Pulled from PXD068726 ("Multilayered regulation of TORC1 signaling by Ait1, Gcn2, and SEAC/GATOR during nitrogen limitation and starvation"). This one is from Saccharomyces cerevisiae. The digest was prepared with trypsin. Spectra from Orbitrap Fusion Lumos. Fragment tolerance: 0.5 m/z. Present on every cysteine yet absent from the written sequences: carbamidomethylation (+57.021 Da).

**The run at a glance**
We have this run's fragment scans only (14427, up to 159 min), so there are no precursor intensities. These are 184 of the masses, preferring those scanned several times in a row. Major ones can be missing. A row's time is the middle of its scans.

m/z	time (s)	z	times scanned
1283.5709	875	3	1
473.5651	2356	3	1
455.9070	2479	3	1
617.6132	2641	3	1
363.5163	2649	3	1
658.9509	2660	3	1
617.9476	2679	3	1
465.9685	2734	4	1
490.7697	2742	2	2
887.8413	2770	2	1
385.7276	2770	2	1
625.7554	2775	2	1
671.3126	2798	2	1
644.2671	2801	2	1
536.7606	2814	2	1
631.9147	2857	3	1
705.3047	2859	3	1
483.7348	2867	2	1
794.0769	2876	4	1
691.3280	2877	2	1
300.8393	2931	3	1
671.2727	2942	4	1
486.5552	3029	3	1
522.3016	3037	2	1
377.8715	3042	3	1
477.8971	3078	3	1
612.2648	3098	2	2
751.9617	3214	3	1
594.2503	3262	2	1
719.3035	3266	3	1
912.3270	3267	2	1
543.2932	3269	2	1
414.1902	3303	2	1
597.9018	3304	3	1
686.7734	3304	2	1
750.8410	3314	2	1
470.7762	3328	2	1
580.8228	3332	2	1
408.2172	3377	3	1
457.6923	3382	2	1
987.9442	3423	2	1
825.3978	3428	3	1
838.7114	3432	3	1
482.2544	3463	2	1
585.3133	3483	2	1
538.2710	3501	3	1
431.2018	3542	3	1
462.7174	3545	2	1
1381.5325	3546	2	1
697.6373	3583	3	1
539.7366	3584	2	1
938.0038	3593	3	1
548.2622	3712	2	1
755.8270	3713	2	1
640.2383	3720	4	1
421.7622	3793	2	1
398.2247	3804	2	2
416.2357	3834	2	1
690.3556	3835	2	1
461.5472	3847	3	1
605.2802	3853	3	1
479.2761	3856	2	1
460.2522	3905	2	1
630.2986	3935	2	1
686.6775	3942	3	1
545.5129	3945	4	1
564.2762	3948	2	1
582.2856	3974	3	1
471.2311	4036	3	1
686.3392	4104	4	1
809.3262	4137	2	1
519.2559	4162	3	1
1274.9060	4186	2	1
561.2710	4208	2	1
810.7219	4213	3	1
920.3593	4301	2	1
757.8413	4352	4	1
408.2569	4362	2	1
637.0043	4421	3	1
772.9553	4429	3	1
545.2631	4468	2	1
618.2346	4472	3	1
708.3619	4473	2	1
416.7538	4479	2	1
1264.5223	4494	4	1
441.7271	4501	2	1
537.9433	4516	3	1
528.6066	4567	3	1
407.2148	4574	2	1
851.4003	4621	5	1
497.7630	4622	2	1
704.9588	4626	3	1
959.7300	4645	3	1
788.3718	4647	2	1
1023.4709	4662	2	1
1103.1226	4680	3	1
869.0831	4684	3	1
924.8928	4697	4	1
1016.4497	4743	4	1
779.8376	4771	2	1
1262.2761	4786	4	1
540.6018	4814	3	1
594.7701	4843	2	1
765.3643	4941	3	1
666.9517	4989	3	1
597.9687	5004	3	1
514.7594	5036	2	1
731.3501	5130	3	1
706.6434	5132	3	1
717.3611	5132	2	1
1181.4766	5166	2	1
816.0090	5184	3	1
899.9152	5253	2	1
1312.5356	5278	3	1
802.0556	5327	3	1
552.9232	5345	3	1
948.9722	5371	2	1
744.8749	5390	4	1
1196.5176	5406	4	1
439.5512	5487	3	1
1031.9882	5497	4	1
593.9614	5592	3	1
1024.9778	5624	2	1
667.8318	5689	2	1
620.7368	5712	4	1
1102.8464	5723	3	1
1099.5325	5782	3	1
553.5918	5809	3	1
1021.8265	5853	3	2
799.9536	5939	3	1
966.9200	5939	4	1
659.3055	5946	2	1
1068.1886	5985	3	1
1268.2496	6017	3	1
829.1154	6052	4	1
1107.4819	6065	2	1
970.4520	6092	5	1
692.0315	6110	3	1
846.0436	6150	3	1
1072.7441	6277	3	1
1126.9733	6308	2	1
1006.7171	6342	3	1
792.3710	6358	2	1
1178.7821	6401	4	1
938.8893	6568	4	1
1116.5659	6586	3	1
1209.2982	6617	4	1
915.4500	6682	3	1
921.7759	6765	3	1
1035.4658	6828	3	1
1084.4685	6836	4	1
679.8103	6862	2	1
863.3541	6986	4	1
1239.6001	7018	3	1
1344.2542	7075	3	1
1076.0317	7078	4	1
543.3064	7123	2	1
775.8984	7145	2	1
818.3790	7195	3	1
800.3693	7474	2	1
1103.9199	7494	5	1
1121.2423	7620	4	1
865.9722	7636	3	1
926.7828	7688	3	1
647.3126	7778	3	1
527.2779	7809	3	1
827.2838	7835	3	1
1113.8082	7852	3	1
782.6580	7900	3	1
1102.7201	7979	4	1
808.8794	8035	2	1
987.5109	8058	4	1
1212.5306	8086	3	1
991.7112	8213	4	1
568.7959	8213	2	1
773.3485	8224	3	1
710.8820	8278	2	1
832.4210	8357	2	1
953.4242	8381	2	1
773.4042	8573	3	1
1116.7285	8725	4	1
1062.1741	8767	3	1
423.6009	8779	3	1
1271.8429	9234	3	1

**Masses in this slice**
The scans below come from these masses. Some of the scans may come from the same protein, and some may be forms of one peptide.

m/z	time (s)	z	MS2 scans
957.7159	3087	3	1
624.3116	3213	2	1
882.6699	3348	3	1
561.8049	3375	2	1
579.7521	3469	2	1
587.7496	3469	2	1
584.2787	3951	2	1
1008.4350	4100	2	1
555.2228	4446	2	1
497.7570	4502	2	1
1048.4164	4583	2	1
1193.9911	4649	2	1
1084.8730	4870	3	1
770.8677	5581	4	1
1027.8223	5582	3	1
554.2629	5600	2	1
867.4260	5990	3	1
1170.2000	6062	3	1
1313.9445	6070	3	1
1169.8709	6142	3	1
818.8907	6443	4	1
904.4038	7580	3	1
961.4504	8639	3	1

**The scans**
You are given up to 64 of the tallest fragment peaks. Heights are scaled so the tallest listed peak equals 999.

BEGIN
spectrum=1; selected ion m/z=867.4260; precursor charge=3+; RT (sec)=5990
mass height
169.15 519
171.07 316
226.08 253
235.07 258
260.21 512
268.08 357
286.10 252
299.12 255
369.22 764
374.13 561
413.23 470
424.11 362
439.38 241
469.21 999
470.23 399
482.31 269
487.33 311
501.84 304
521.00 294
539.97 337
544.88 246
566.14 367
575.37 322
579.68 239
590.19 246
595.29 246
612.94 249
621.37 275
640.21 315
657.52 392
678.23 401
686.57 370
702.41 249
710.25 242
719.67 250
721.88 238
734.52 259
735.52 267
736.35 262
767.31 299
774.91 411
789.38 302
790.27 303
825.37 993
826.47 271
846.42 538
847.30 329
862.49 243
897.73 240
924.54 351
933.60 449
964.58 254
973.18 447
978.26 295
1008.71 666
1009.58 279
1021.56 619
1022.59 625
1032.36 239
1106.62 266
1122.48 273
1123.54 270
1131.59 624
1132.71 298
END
Proposed sequence: MQNIAPS(ph)RSSESTPTSGPPLLPPR
Reliability: 90%
Other possibilities: none
Protein: Assembly-complementing factor 4 (ACF4, P47129)
Peak identities:
mz,ion
369.22,y(3)+
482.31,y(4)+
595.29,y(5)+
789.38,y(7)+
846.42,y(8)+
933.60,y(9)+
1131.59,y(11)+
260.21,b(2)+
374.13,b(3)+
487.33,b(4)+
978.26,b(8)+
735.52,b(13)++
964.58,y(18)-H2O++
1008.71,y(20)-H3PO4++
469.21,b(4)-H2O+
686.57,b(13)-H3PO4++
973.18,y(19)-H3PO4++ or y(18)++
470.23,b(4)-H2O+ M+1
847.30,y(8)+ M+1
1132.71,y(11)+ M+1

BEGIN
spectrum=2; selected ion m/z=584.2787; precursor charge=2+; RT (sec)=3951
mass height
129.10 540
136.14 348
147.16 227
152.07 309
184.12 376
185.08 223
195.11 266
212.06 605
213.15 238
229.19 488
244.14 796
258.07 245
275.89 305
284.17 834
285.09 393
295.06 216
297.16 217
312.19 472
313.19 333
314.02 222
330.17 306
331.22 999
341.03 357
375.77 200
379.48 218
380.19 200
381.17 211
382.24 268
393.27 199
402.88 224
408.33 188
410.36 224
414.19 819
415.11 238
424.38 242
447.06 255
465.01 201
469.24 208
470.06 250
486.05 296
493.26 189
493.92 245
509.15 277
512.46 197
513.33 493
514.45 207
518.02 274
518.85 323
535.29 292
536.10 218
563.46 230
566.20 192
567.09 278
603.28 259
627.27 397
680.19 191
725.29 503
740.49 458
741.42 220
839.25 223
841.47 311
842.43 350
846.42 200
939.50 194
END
Proposed sequence: NNTLNVT(ph)PSK
Reliability: 90%
Other possibilities: NNTLNVTPS(ph)K (prob. 10%)
Protein: Regulatory protein SIR4 (SIR4, P11978)
Peak identities (top candidate):
mz,ion
147.16,y(1)+
331.22,y(3)+
512.46,y(4)+
725.29,y(6)+
939.50,y(8)+
229.19,b(2)+
330.17,b(3)+
129.10,y(1)-H2O+
414.19,y(4)-H3PO4+
513.33,y(5)-H3PO4+
627.27,y(6)-H3PO4+
740.49,y(7)-H3PO4+
841.47,y(8)-H3PO4+
212.06,b(2)-NH3+
312.19,b(3)-H2O+
535.29,prec-H3PO4++
415.11,y(4)-H3PO4+ M+1
514.45,y(5)-H3PO4+ M+1
741.42,y(7)-H3PO4+ M+1

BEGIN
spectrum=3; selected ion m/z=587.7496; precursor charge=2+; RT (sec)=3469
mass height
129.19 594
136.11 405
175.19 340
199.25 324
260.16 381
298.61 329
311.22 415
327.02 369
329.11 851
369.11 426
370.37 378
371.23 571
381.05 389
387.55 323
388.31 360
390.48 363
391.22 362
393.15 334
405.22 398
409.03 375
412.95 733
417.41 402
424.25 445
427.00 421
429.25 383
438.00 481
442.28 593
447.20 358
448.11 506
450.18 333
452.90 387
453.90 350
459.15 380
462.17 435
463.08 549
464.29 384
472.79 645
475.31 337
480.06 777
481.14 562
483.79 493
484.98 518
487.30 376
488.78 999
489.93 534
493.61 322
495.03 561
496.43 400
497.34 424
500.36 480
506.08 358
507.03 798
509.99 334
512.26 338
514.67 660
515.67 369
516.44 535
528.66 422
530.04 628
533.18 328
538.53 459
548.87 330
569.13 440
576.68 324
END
Proposed sequence: QSLSNSS(ph)PM(ox)K
Reliability: 65%
Other possibilities: QSLSNS(ph)SPM(ox)K (prob. 10%); QSLS(ph)NSSPM(ox)K (prob. 5%)
Protein: Origin recognition complex subunit 6 (ORC6, P38826)
Peak identities (top candidate):
mz,ion
391.22,y(3)+
329.11,b(3)+
538.53,prec-H3PO4++

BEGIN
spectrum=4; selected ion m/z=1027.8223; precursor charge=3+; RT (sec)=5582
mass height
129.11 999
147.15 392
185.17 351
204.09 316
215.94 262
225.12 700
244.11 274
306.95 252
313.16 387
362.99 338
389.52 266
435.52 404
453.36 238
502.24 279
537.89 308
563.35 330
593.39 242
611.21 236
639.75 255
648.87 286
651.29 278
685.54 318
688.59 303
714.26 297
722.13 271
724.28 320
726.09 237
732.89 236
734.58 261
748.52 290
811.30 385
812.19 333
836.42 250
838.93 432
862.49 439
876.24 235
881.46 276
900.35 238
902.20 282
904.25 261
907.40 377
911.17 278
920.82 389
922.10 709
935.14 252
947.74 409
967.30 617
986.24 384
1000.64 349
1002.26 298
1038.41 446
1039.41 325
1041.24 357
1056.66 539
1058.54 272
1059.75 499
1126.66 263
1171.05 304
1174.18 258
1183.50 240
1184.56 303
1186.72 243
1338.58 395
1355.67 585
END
Proposed sequence: HSQEQNSSSAKPSQIPTVSS(ph)PLGFEETK isolated at M+1
Reliability: 45%
Other possibilities: HSQEQNSSSAKPSQIPTVSSPLGFEET(ph)K isolated at M+1 (prob. 30%); HSQEQNSSSAKPSQIPTVS(ph)SPLGFEETK isolated at M+1 (prob. 10%)
Protein: Regulatory protein SIR4 (SIR4, P11978)
Peak identities (top candidate):
mz,ion
147.15,y(1)+
225.12,b(2)+
724.28,b(6)+
362.99,b(6)++
811.30,b(7)+
1056.66,b(10)+
1184.56,b(11)+
129.11,y(1)-H2O+
1126.66,y(21)-H2O++
881.46,b(8)-NH3+
1038.41,b(10)-H2O+
900.35,y(16)++ or y(17)-H3PO4++
904.25,b(17)++ or y(25)-H2O+++
1039.41,b(10)-H2O+ M+1

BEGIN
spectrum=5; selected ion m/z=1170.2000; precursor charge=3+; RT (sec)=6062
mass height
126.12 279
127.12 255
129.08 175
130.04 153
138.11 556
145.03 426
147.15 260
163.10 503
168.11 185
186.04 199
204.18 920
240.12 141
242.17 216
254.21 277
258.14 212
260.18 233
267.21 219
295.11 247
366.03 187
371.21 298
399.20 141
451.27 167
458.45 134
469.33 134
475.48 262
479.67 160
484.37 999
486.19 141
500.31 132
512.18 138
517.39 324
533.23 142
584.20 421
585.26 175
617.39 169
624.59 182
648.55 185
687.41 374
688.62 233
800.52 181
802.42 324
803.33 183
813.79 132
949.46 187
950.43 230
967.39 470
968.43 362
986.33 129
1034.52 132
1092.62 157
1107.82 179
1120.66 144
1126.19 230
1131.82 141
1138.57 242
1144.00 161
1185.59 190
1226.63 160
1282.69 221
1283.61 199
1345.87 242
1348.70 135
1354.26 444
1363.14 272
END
Proposed sequence: RPSQDGRS(ph)TPVLYNCENEYSCIN(deam)GIQELK
Reliability: 85%
Other possibilities: none
Protein: m7GpppX diphosphatase (DCS1, Q06151)
Peak identities:
mz,ion
147.15,y(1)+
260.18,y(2)+
517.39,y(4)+
687.41,y(6)+
802.42,y(7)+
458.45,y(8)++
986.33,y(16)++
254.21,b(2)+
469.33,b(4)+
584.20,b(5)+
399.20,b(7)++
1092.62,b(18)++
1354.26,b(22)++
242.17,y(2)-H2O+
371.21,y(3)-H2O+
500.31,y(4)-NH3+
451.27,b(4)-H2O+
967.39,b(9)-H3PO4+
484.37,b(9)-H3PO4++
129.08,a(1)+ or y(1)-H2O+
533.23,b(9)++ or b(10)-H3PO4++
585.26,b(5)+ M+1
803.33,y(7)+ M+1
968.43,b(9)-H3PO4+ M+1

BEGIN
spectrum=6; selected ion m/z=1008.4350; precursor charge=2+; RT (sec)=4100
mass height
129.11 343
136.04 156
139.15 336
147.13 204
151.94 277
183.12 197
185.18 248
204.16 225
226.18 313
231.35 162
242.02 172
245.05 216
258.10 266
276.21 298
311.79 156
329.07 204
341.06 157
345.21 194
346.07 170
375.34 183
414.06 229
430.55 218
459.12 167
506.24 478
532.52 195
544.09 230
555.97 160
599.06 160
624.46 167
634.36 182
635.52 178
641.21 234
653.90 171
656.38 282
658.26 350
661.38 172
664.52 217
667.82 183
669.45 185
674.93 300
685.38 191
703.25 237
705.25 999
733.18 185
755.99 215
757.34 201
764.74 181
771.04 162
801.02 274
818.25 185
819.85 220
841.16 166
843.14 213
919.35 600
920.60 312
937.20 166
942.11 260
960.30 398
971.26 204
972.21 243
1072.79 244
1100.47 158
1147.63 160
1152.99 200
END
Proposed sequence: KDTDS(ph)ENNITIAQDDEK
Reliability: 70%
Other possibilities: KDT(ph)DSENNITIAQDDEK (prob. 30%)
Protein: Uridine permease (FUI1, P38196)
Peak identities (top candidate):
mz,ion
147.13,y(1)+
276.21,y(2)+
506.24,y(4)+
634.36,y(5)+
705.25,y(6)+
818.25,y(7)+
919.35,y(8)+
345.21,b(3)+
129.11,y(1)-H2O+
258.10,y(2)-H2O+
226.18,b(2)-H2O+
658.26,b(6)-H3PO4+
1100.47,b(10)-H3PO4+
755.99,b(6)+ or b(13)++

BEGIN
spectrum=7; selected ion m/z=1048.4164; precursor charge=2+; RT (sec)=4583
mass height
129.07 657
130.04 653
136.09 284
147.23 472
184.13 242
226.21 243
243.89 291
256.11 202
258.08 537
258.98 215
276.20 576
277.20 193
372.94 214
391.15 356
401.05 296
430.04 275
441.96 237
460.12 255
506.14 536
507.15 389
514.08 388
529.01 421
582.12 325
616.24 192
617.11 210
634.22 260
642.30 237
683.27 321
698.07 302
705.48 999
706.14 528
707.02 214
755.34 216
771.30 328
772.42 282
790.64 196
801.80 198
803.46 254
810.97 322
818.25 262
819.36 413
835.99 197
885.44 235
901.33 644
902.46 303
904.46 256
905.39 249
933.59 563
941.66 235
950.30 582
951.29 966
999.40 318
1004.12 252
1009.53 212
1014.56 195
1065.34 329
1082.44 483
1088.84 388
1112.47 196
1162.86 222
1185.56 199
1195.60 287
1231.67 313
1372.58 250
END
Proposed sequence: KDTDS(ph)ENNIT(ph)IAQDDEK
Reliability: 90%
Other possibilities: KDT(ph)DSENNIT(ph)IAQDDEK (prob. 10%)
Protein: Uridine permease (FUI1, P38196)
Peak identities (top candidate):
mz,ion
147.23,y(1)+
276.20,y(2)+
391.15,y(3)+
506.14,y(4)+
634.22,y(5)+
705.48,y(6)+
818.25,y(7)+
1112.47,y(9)+
460.12,b(4)+
129.07,y(1)-H2O+
616.24,y(5)-H2O+
901.33,y(8)-H3PO4+
1014.56,y(9)-H3PO4+
226.21,b(2)-H2O+
683.27,b(12)-H3PO4++
902.46,y(8)-H3PO4+ M+1

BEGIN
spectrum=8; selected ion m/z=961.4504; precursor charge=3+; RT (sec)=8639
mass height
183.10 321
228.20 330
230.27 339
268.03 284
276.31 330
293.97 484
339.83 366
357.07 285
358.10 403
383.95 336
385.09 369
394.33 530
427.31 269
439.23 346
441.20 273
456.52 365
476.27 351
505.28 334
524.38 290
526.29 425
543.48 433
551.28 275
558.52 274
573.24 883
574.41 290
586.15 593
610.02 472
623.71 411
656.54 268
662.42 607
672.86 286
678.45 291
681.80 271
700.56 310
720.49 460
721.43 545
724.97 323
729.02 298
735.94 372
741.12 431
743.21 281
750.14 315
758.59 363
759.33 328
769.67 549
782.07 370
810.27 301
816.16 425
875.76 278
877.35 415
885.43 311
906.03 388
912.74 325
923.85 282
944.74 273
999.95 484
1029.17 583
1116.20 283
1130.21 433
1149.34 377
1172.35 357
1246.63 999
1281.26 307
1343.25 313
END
Proposed sequence: SQNNDSFVIPELPPMQTNES(ph)PSITR isolated at M+1
Reliability: 75%
Other possibilities: none
Protein: Origin recognition complex subunit 6 (ORC6, P38826), if the peptide is right
Peak identities:
mz,ion
276.31,y(2)+
476.27,y(4)+
573.24,y(5)+
672.86,b(12)++
885.43,y(8)-H3PO4+
769.67,y(13)++ or b(14)++
574.41,y(5)+ M+1

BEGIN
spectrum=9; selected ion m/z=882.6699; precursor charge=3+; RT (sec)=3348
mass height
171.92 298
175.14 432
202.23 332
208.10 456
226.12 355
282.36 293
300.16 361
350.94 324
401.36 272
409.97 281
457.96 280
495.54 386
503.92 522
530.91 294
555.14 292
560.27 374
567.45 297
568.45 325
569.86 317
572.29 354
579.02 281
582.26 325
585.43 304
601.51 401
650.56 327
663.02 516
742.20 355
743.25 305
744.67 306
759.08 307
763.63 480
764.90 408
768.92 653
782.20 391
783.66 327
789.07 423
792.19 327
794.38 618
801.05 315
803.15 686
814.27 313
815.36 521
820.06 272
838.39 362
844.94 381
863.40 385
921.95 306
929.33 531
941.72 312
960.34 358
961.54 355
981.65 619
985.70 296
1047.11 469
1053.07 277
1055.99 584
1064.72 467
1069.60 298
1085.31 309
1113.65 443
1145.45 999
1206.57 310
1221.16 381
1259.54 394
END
Proposed sequence: SSS(ph)PTLST(ph)SQNHNSEDNDDASHR
Reliability: 20%
Other possibilities: SSS(ph)PTLS(ph)TSQNHNSEDNDDASHR (prob. 15%); SSS(ph)PTLSTS(ph)QNHNSEDNDDASHR (prob. 5%); SS(ph)SPTLST(ph)SQNHNSEDNDDASHR (prob. 5%)
Protein: Recombination protein 107 (REC107, P21651), if the peptide is right
Peak identities (top candidate):
mz,ion
175.14,y(1)+
585.43,y(5)+
814.27,y(7)+
929.33,y(8)+
1145.45,y(10)+
1259.54,y(11)+
820.06,y(14)++
863.40,y(15)++
555.14,b(6)-H3PO4+

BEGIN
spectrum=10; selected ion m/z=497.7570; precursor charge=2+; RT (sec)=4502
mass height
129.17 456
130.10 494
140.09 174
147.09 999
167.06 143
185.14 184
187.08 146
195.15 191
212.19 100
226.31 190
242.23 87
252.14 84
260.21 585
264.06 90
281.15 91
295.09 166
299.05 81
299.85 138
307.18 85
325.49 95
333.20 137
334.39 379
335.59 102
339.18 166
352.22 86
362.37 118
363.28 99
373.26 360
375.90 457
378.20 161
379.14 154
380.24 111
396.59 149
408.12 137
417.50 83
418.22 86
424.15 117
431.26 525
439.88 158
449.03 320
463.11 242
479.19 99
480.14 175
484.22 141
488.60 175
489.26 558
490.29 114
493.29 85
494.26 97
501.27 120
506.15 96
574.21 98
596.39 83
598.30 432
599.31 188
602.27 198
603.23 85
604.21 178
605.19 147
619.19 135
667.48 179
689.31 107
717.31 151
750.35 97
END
Proposed sequence: QT(ph)SPQLLK
Reliability: 50%
Other possibilities: QTS(ph)PQLLK (prob. 50%)
Protein: Protein BIG1 (BIG1, P38813)
Peak identities (top candidate):
mz,ion
147.09,y(1)+
260.21,y(2)+
373.26,y(3)+
501.27,y(4)+
598.30,y(5)+
299.85,y(5)++
494.26,b(4)+
129.17,y(1)-H2O+
212.19,b(2)-H3PO4+
299.05,b(3)-H3PO4+
604.21,b(5)-H2O+
717.31,b(6)-H2O+
750.35,b(7)-H3PO4+
449.03,prec-H3PO4++
599.31,y(5)+ M+1

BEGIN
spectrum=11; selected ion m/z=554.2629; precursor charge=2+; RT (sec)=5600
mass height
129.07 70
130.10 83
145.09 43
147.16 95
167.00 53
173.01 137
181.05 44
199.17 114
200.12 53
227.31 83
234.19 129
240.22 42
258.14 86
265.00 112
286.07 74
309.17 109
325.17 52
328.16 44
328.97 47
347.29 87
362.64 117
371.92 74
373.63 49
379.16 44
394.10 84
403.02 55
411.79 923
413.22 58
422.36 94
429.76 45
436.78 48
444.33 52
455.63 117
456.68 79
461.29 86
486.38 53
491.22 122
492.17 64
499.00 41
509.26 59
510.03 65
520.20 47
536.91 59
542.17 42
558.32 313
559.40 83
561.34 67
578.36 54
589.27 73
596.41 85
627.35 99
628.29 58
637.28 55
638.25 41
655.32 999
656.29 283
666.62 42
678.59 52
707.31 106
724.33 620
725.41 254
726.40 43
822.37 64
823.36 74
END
Proposed sequence: DGLPS(ph)PNLSK
Reliability: 99%
Other possibilities: none
Protein: pH-response transcription factor pacC/RIM101 (RIM101, P33400)
Peak identities:
mz,ion
147.16,y(1)+
234.19,y(2)+
347.29,y(3)+
461.29,y(4)+
558.32,y(5)+
725.41,y(6)+
822.37,y(7)+
411.79,y(7)++
173.01,b(2)+
130.10,y(1)-NH3+
444.33,y(4)-NH3+
627.35,y(6)-H3PO4+
707.31,y(6)-H2O+
724.33,y(7)-H3PO4+
145.09,a(2)+
258.14,a(3)+
559.40,y(5)+ M+1
726.40,y(6)+ M+1

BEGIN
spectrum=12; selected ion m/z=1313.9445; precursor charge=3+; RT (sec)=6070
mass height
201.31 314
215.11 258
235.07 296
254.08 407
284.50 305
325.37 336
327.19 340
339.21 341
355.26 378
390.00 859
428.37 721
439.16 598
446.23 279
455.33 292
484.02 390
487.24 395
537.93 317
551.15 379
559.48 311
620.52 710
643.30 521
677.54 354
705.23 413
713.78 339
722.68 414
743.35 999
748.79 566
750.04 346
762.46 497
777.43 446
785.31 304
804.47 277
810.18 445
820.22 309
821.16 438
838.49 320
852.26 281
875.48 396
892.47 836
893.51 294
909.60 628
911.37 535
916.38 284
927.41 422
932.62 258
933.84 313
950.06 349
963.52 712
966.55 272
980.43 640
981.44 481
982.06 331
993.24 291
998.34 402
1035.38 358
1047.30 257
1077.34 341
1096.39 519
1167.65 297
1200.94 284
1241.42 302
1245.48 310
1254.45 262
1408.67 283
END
Proposed sequence: QTAVTHTVAAPSSMGSNFSSIPSSAPSSGVADS(ph)PQQSQR
Reliability: 90%
Other possibilities: none
Protein: DNA ligase 1 (CDC9, P04819)
Peak identities:
mz,ion
743.35,y(6)+
1096.39,y(9)+
762.46,y(14)++
838.49,b(8)+
455.33,b(9)++
980.43,b(10)+
927.41,y(8)-H3PO4+
446.23,b(9)-H2O++

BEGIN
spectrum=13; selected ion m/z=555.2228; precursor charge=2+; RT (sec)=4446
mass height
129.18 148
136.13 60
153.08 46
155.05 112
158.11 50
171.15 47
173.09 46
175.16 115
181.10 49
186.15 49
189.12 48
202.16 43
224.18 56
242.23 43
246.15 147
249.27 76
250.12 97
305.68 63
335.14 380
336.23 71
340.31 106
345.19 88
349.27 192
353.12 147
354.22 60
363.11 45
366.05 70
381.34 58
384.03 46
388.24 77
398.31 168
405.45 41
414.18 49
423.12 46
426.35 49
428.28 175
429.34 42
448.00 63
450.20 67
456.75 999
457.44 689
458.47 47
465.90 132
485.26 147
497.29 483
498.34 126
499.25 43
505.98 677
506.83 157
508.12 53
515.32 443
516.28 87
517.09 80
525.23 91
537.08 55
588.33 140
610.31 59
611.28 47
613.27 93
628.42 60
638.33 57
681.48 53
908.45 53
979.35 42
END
Proposed sequence: ESS(ph)IST(ph)VAR
Reliability: 50%
Other possibilities: ES(ph)SIST(ph)VAR (prob. 30%); ESS(ph)IS(ph)TVAR (prob. 10%); ES(ph)SIS(ph)TVAR (prob. 5%)
Protein: Defect at low temperature protein 1 (DLT1, Q04216)
Peak identities (top candidate):
mz,ion
175.16,y(1)+
246.15,y(2)+
345.19,y(3)+
613.27,y(5)+
384.03,b(3)+
497.29,b(4)+
158.11,y(1)-NH3+
428.28,y(4)-H3PO4+
515.32,y(5)-H3PO4+
628.42,y(6)-H3PO4+
398.31,y(7)-H3PO4++
366.05,b(3)-H2O+
189.12,a(2)+
505.98,prec-H3PO4++
429.34,y(4)-H3PO4+ M+1
498.34,b(4)+ M+1
516.28,y(5)-H3PO4+ M+1

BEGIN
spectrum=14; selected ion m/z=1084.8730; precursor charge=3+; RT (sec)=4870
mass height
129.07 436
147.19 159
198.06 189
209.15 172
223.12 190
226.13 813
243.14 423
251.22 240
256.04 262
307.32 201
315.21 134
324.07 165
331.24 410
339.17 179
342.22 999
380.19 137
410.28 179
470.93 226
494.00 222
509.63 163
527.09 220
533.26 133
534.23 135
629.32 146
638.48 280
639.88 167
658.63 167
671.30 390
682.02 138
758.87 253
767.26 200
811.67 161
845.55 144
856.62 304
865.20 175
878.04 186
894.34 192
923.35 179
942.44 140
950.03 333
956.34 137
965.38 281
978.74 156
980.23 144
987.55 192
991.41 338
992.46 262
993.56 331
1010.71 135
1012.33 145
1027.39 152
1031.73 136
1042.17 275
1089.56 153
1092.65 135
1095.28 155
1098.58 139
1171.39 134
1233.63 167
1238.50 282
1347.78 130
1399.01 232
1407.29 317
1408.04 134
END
Proposed sequence: NKVPQISTNQSHPSAVSTANTPGPS(ph)PNEALK isolated at M+1
Reliability: 90%
Other possibilities: none
Protein: Protein STE50 (STE50, P25344)
Peak identities:
mz,ion
147.19,y(1)+
331.24,y(3)+
671.30,y(6)+
992.46,y(9)+
1089.56,y(10)+
1407.29,y(27)++
243.14,b(2)+
342.22,b(3)+
1031.73,b(20)++
129.07,y(1)-H2O+
991.41,y(10)-H3PO4+
226.13,b(2)-NH3+
1347.78,b(27)-H3PO4++
1092.65,y(11)-H3PO4+ or b(10)-H2O+

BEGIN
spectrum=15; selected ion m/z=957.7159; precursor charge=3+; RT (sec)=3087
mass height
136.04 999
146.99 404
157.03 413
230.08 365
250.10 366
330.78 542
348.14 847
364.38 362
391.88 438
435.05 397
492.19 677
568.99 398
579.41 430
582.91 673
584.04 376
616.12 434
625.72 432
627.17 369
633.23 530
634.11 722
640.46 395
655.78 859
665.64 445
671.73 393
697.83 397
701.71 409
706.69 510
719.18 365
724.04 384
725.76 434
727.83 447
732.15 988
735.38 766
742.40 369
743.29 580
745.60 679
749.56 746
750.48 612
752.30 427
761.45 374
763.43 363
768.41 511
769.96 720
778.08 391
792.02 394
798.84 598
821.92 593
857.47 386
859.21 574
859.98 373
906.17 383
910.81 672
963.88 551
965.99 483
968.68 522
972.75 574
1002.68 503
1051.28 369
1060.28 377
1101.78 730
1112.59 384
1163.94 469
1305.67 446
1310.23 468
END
Proposed sequence: KKSSYGSNNDDS(ph)YGSNNDDSYGSSNK isolated at M+1
Reliability: 30%
Other possibilities: KKSSYGS(ph)NNDDSYGSNNDDSYGSSNK isolated at M+1 (prob. 20%); KKSSYGSNNDDSYGS(ph)NNDDSYGSSNK isolated at M+1 (prob. 10%); KKSS(ph)YGSNNDDSYGSNNDDSYGSSNK isolated at M+1 (prob. 10%)
Protein: Stress protein DDR48 (DDR48, P18899), if the peptide is right
Peak identities (top candidate):
mz,ion
146.99,y(1)+
348.14,y(3)+
492.19,y(5)+
742.40,y(7)+
857.47,y(8)+
972.75,y(9)+
1305.67,b(24)++
136.04,imm(Y)

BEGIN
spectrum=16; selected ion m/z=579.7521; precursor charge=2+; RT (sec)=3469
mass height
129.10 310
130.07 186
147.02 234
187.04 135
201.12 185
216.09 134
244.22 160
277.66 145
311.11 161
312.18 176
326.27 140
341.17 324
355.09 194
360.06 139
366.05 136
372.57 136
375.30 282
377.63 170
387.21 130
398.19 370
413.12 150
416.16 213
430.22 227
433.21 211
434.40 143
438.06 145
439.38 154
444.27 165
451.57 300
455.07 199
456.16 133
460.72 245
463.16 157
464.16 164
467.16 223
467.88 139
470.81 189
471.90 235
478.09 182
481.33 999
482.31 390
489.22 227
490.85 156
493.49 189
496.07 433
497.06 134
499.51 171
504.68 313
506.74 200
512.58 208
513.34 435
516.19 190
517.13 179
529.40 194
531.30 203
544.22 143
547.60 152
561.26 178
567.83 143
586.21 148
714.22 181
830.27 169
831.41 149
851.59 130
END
Proposed sequence: QSLSNSS(ph)PMK
Reliability: 85%
Other possibilities: QSLSNS(ph)SPMK (prob. 10%)
Protein: Origin recognition complex subunit 6 (ORC6, P38826)
Peak identities (top candidate):
mz,ion
147.02,y(1)+
375.30,y(3)+
830.27,y(7)+
216.09,b(2)+
416.16,b(4)+
129.10,y(1)-H2O+
444.27,y(4)-H3PO4+
531.30,y(5)-H3PO4+
311.11,b(3)-H2O+
312.18,b(3)-NH3+
398.19,b(4)-H2O+

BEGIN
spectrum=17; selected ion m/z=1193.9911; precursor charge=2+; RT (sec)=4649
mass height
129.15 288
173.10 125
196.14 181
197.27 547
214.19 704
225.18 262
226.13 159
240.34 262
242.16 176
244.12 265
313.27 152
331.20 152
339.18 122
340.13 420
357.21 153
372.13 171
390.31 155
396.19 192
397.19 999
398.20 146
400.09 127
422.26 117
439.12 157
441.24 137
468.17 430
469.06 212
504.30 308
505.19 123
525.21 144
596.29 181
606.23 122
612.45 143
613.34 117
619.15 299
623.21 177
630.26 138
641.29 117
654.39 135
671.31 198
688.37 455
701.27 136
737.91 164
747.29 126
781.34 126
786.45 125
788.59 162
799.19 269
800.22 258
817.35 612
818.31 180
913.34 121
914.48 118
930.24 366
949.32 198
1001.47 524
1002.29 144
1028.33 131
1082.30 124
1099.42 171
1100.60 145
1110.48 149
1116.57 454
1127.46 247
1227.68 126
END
Proposed sequence: QIDGASSPSSNEDALES(ph)DNNEK
Reliability: 99%
Other possibilities: none
Protein: Polyamine transporter 3 (TPO3, Q06451)
Peak identities:
mz,ion
390.31,y(3)+
504.30,y(4)+
619.15,y(5)+
1028.33,y(8)+
1099.42,y(9)+
242.16,b(2)+
357.21,b(3)+
930.24,b(10)+
372.13,y(3)-H2O+
688.37,y(6)-H3PO4+
817.35,y(7)-H3PO4+
1001.47,y(9)-H3PO4+
1082.30,y(9)-NH3+
1116.57,y(10)-H3PO4+
225.18,b(2)-NH3+
339.18,b(3)-H2O+
340.13,b(3)-NH3+
396.19,b(4)-H2O+
397.19,b(4)-NH3+
468.17,b(5)-NH3+
641.29,b(7)-H2O+
913.34,b(10)-NH3+
214.19,a(2)+
398.20,b(4)-NH3+ M+1
505.19,y(4)+ M+1
818.31,y(7)-H3PO4+ M+1
1002.29,y(9)-H3PO4+ M+1
1100.60,y(9)+ M+1

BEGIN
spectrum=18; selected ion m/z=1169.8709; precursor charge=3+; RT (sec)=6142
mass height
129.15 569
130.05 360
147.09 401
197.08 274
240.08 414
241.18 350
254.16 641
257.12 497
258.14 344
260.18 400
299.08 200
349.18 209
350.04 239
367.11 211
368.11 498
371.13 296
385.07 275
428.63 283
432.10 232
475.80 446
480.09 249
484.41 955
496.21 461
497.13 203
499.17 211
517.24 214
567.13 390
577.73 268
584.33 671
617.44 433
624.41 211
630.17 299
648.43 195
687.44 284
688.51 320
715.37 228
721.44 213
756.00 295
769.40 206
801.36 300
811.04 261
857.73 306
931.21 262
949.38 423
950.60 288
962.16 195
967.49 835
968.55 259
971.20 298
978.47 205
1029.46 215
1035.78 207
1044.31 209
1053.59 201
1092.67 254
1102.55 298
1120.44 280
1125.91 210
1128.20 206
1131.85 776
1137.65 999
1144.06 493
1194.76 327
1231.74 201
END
Relative to scan 5, this peptide measures about 0.99 Da lighter. The peaks in common include scan 5's b(2)+, b(5)+, b(18)++, y(1)+, y(2)+, y(4)+ and y(6)+.
Proposed sequence: RPSQDGRST(ph)PVLYNCENEYSCINGIQELK
Reliability: 70%
Other possibilities: RPSQDGRS(ph)TPVLYNCENEYSCINGIQELK (prob. 20%)
Protein: m7GpppX diphosphatase (DCS1, Q06151)
Peak identities (top candidate):
mz,ion
147.09,y(1)+
260.18,y(2)+
517.24,y(4)+
687.44,y(6)+
801.36,y(7)+
254.16,b(2)+
584.33,b(5)+
971.20,b(16)++
1092.67,b(18)++
371.13,y(3)-H2O+
967.49,b(9)-H3PO4+
484.41,b(9)-H3PO4++
857.73,b(15)-H3PO4++
129.15,a(1)+
769.40,b(13)++ or a(7)+
1137.65,prec-H3PO4+++
968.55,b(9)-H3PO4+ M+1

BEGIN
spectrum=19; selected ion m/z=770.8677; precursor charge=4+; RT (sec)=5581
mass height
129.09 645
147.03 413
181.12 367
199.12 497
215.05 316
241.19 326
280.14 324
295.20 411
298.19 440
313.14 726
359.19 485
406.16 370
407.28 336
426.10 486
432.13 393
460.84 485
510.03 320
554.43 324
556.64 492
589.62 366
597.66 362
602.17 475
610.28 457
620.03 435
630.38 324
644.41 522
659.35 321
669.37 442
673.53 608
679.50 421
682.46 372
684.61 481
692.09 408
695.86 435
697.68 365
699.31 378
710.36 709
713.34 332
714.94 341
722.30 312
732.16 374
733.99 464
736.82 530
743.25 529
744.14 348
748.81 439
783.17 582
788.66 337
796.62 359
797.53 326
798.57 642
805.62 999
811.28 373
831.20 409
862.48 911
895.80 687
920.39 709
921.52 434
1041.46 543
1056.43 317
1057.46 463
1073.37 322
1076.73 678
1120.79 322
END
Proposed sequence: HSQEQNSSSAKPSQIPTVSS(ph)PLGFEETK
Reliability: 65%
Other possibilities: HSQEQNSSSAKPSQIPTVS(ph)SPLGFEETK (prob. 15%); HSQEQNSSSAKPSQIPT(ph)VSSPLGFEETK (prob. 5%)
Protein: Regulatory protein SIR4 (SIR4, P11978)
Peak identities (top candidate):
mz,ion
147.03,y(1)+
710.36,y(6)+
920.39,y(8)+
610.28,b(5)+
811.28,b(7)+
1056.43,b(10)+
748.81,b(14)++
805.62,b(15)++
921.52,y(8)+ M+1

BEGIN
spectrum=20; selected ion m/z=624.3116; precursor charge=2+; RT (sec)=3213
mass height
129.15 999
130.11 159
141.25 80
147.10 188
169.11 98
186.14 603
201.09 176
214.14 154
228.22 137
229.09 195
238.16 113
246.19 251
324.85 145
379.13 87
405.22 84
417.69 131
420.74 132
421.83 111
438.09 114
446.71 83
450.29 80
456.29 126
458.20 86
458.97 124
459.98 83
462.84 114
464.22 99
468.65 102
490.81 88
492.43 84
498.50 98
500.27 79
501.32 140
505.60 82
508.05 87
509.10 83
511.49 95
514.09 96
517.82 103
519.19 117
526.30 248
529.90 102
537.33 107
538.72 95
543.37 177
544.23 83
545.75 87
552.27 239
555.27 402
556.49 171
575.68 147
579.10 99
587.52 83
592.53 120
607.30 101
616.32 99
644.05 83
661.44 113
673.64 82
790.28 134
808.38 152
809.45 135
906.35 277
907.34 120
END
Proposed sequence: NVKPSS(ph)PPDVK
Reliability: 95%
Other possibilities: NVKPS(ph)SPPDVK (prob. 5%)
Protein: Regulatory protein SIR4 (SIR4, P11978)
Peak identities (top candidate):
mz,ion
147.10,y(1)+
246.19,y(2)+
458.20,y(4)+
555.27,y(5)+
906.35,y(8)+
517.82,y(9)++
214.14,b(2)+
526.30,b(5)+
790.28,b(7)+
129.15,y(1)-H2O+
537.33,y(5)-H2O+
808.38,y(8)-H3PO4+
186.14,a(2)+
907.34,y(8)+ M+1

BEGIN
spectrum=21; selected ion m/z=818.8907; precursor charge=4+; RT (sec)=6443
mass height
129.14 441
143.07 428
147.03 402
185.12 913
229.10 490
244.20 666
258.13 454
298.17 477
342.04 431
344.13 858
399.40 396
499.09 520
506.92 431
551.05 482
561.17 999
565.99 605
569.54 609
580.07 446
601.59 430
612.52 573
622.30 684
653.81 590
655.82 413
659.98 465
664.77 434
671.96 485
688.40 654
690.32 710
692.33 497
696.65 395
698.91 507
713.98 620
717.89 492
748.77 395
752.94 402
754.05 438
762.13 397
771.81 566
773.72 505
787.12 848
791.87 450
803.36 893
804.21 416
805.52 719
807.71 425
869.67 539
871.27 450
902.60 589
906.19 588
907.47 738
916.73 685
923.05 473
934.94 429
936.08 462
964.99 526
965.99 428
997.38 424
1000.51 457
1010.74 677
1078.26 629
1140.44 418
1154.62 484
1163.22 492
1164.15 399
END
Proposed sequence: ALLLHDENREDS(ph)PDKDVPMDVLESAQQK
Reliability: 99%
Other possibilities: none
Protein: DNA ligase 1 (CDC9, P04819)
Peak identities:
mz,ion
147.03,y(1)+
561.17,y(5)+
690.32,y(6)+
803.36,y(7)+
902.60,y(8)+
185.12,b(2)+
298.17,b(3)+
653.81,b(11)++
907.47,b(15)++
964.99,b(16)++
804.21,y(7)+ M+1

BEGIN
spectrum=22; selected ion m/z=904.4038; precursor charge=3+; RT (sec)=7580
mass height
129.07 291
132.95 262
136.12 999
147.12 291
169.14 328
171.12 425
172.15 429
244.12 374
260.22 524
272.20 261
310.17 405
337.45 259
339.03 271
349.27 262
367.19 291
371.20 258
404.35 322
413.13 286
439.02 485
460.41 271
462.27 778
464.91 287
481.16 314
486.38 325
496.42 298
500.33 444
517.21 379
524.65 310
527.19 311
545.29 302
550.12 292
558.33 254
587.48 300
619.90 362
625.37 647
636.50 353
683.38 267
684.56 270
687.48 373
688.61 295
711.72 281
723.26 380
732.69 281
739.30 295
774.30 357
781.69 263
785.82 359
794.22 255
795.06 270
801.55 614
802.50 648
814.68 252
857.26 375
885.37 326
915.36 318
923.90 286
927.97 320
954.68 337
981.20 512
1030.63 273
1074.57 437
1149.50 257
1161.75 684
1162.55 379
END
Compared with scan 5, the neutral mass is about 797.39 Da lighter. Shared peaks include scan 5's y(1)+, y(2)+, y(4)+ and y(6)+.
Proposed sequence: ST(ph)PVLYNCENEYSCINGIQELK
Reliability: 60%
Other possibilities: S(ph)TPVLYNCENEYSCINGIQELK (prob. 15%); STPVLY(ph)NCENEYSCINGIQELK (prob. 5%)
Protein: m7GpppX diphosphatase (DCS1, Q06151), if the peptide is right
Peak identities (top candidate):
mz,ion
147.12,y(1)+
260.22,y(2)+
517.21,y(4)+
687.48,y(6)+
801.55,y(7)+
1074.57,y(9)+
1161.75,y(10)+
129.07,y(1)-H2O+
171.12,b(2)-H3PO4+
367.19,b(4)-H3PO4+
371.20,y(3)-H2O+ or b(6)++
136.12,imm(Y)
1162.55,y(10)+ M+1

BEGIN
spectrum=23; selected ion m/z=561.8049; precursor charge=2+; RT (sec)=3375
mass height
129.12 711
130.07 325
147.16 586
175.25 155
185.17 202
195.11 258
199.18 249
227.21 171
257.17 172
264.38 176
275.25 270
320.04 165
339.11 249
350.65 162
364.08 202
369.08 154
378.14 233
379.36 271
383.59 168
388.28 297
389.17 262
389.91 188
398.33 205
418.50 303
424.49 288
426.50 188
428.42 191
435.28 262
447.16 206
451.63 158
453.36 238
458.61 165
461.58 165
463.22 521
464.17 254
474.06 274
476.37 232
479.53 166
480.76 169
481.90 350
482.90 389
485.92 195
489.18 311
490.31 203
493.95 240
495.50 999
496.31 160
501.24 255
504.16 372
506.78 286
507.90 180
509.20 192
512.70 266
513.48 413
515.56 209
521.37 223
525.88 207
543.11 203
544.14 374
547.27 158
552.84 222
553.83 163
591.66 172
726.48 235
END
Proposed sequence: QTS(ph)PQLLKK
Reliability: 90%
Other possibilities: QT(ph)SPQLLKK (prob. 5%)
Protein: Protein BIG1 (BIG1, P38813)
Peak identities (top candidate):
mz,ion
147.16,y(1)+
275.25,y(2)+
388.28,y(3)+
501.24,y(4)+
726.48,y(6)+
129.12,y(1)-H2O+
257.17,y(2)-H2O+
369.08,a(3)+
552.84,prec-H2O++

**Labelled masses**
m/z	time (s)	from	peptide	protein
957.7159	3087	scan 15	KKSSYGSNNDDS(ph)YGSNNDDSYGSSNK isolated at M+1 (only a guess)	DDR48, if the peptide is right
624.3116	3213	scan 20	NVKPSS(ph)PPDVK (site uncertain)	SIR4
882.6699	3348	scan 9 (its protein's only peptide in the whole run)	SSS(ph)PTLST(ph)SQNHNSEDNDDASHR (only a guess)	REC107, if the peptide is right (rests on one peptide)
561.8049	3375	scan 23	QTS(ph)PQLLKK (site uncertain)	BIG1
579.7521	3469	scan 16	QSLSNSS(ph)PMK (site uncertain)	ORC6
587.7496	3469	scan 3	QSLSNSS(ph)PM(ox)K (site uncertain)	ORC6
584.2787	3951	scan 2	NNTLNVT(ph)PSK (site uncertain)	SIR4
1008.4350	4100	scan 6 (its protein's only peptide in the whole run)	KDTDS(ph)ENNITIAQDDEK (site uncertain)	FUI1 (rests on one peptide)
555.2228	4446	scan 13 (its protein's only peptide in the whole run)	ESS(ph)IST(ph)VAR (site uncertain)	DLT1 (rests on one peptide)
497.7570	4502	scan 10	QT(ph)SPQLLK (site uncertain)	BIG1
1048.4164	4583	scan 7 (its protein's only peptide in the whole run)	KDTDS(ph)ENNIT(ph)IAQDDEK (site uncertain)	FUI1 (rests on one peptide)
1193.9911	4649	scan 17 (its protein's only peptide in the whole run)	QIDGASSPSSNEDALES(ph)DNNEK	TPO3 (rests on one peptide)
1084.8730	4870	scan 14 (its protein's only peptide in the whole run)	NKVPQISTNQSHPSAVSTANTPGPS(ph)PNEALK isolated at M+1	STE50 (rests on one peptide)
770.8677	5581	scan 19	HSQEQNSSSAKPSQIPTVSS(ph)PLGFEETK (site uncertain)	SIR4
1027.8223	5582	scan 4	HSQEQNSSSAKPSQIPTVSS(ph)PLGFEETK isolated at M+1 (site uncertain)	SIR4
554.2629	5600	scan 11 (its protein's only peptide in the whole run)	DGLPS(ph)PNLSK	RIM101 (rests on one peptide)
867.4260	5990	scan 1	MQNIAPS(ph)RSSESTPTSGPPLLPPR	ACF4
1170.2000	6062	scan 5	RPSQDGRS(ph)TPVLYNCENEYSCIN(deam)GIQELK	DCS1
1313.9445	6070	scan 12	QTAVTHTVAAPSSMGSNFSSIPSSAPSSGVADS(ph)PQQSQR	CDC9
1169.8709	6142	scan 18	RPSQDGRST(ph)PVLYNCENEYSCINGIQELK (site uncertain)	DCS1
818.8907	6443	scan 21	ALLLHDENREDS(ph)PDKDVPMDVLESAQQK	CDC9
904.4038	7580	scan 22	ST(ph)PVLYNCENEYSCINGIQELK (uncertain)	DCS1, if the peptide is right
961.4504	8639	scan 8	SQNNDSFVIPELPPMQTNES(ph)PSITR isolated at M+1 (uncertain)	ORC6, if the peptide is right

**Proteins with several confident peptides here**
- Scans 2, 4, 19 and 20: 3 peptides of Regulatory protein SIR4 (SIR4, P11978). These scans cover residues 508-517, 913-940 and 1129-1139 of its 1358 residues.
- Scans 10 and 23: 2 peptides of Protein BIG1 (BIG1, P38813). These scans cover residues 314-322 of its 335 residues.
- Scans 12 and 21: 2 peptides of DNA ligase 1 (CDC9, P04819). These scans cover residues 87-125 and 326-353 of its 755 residues.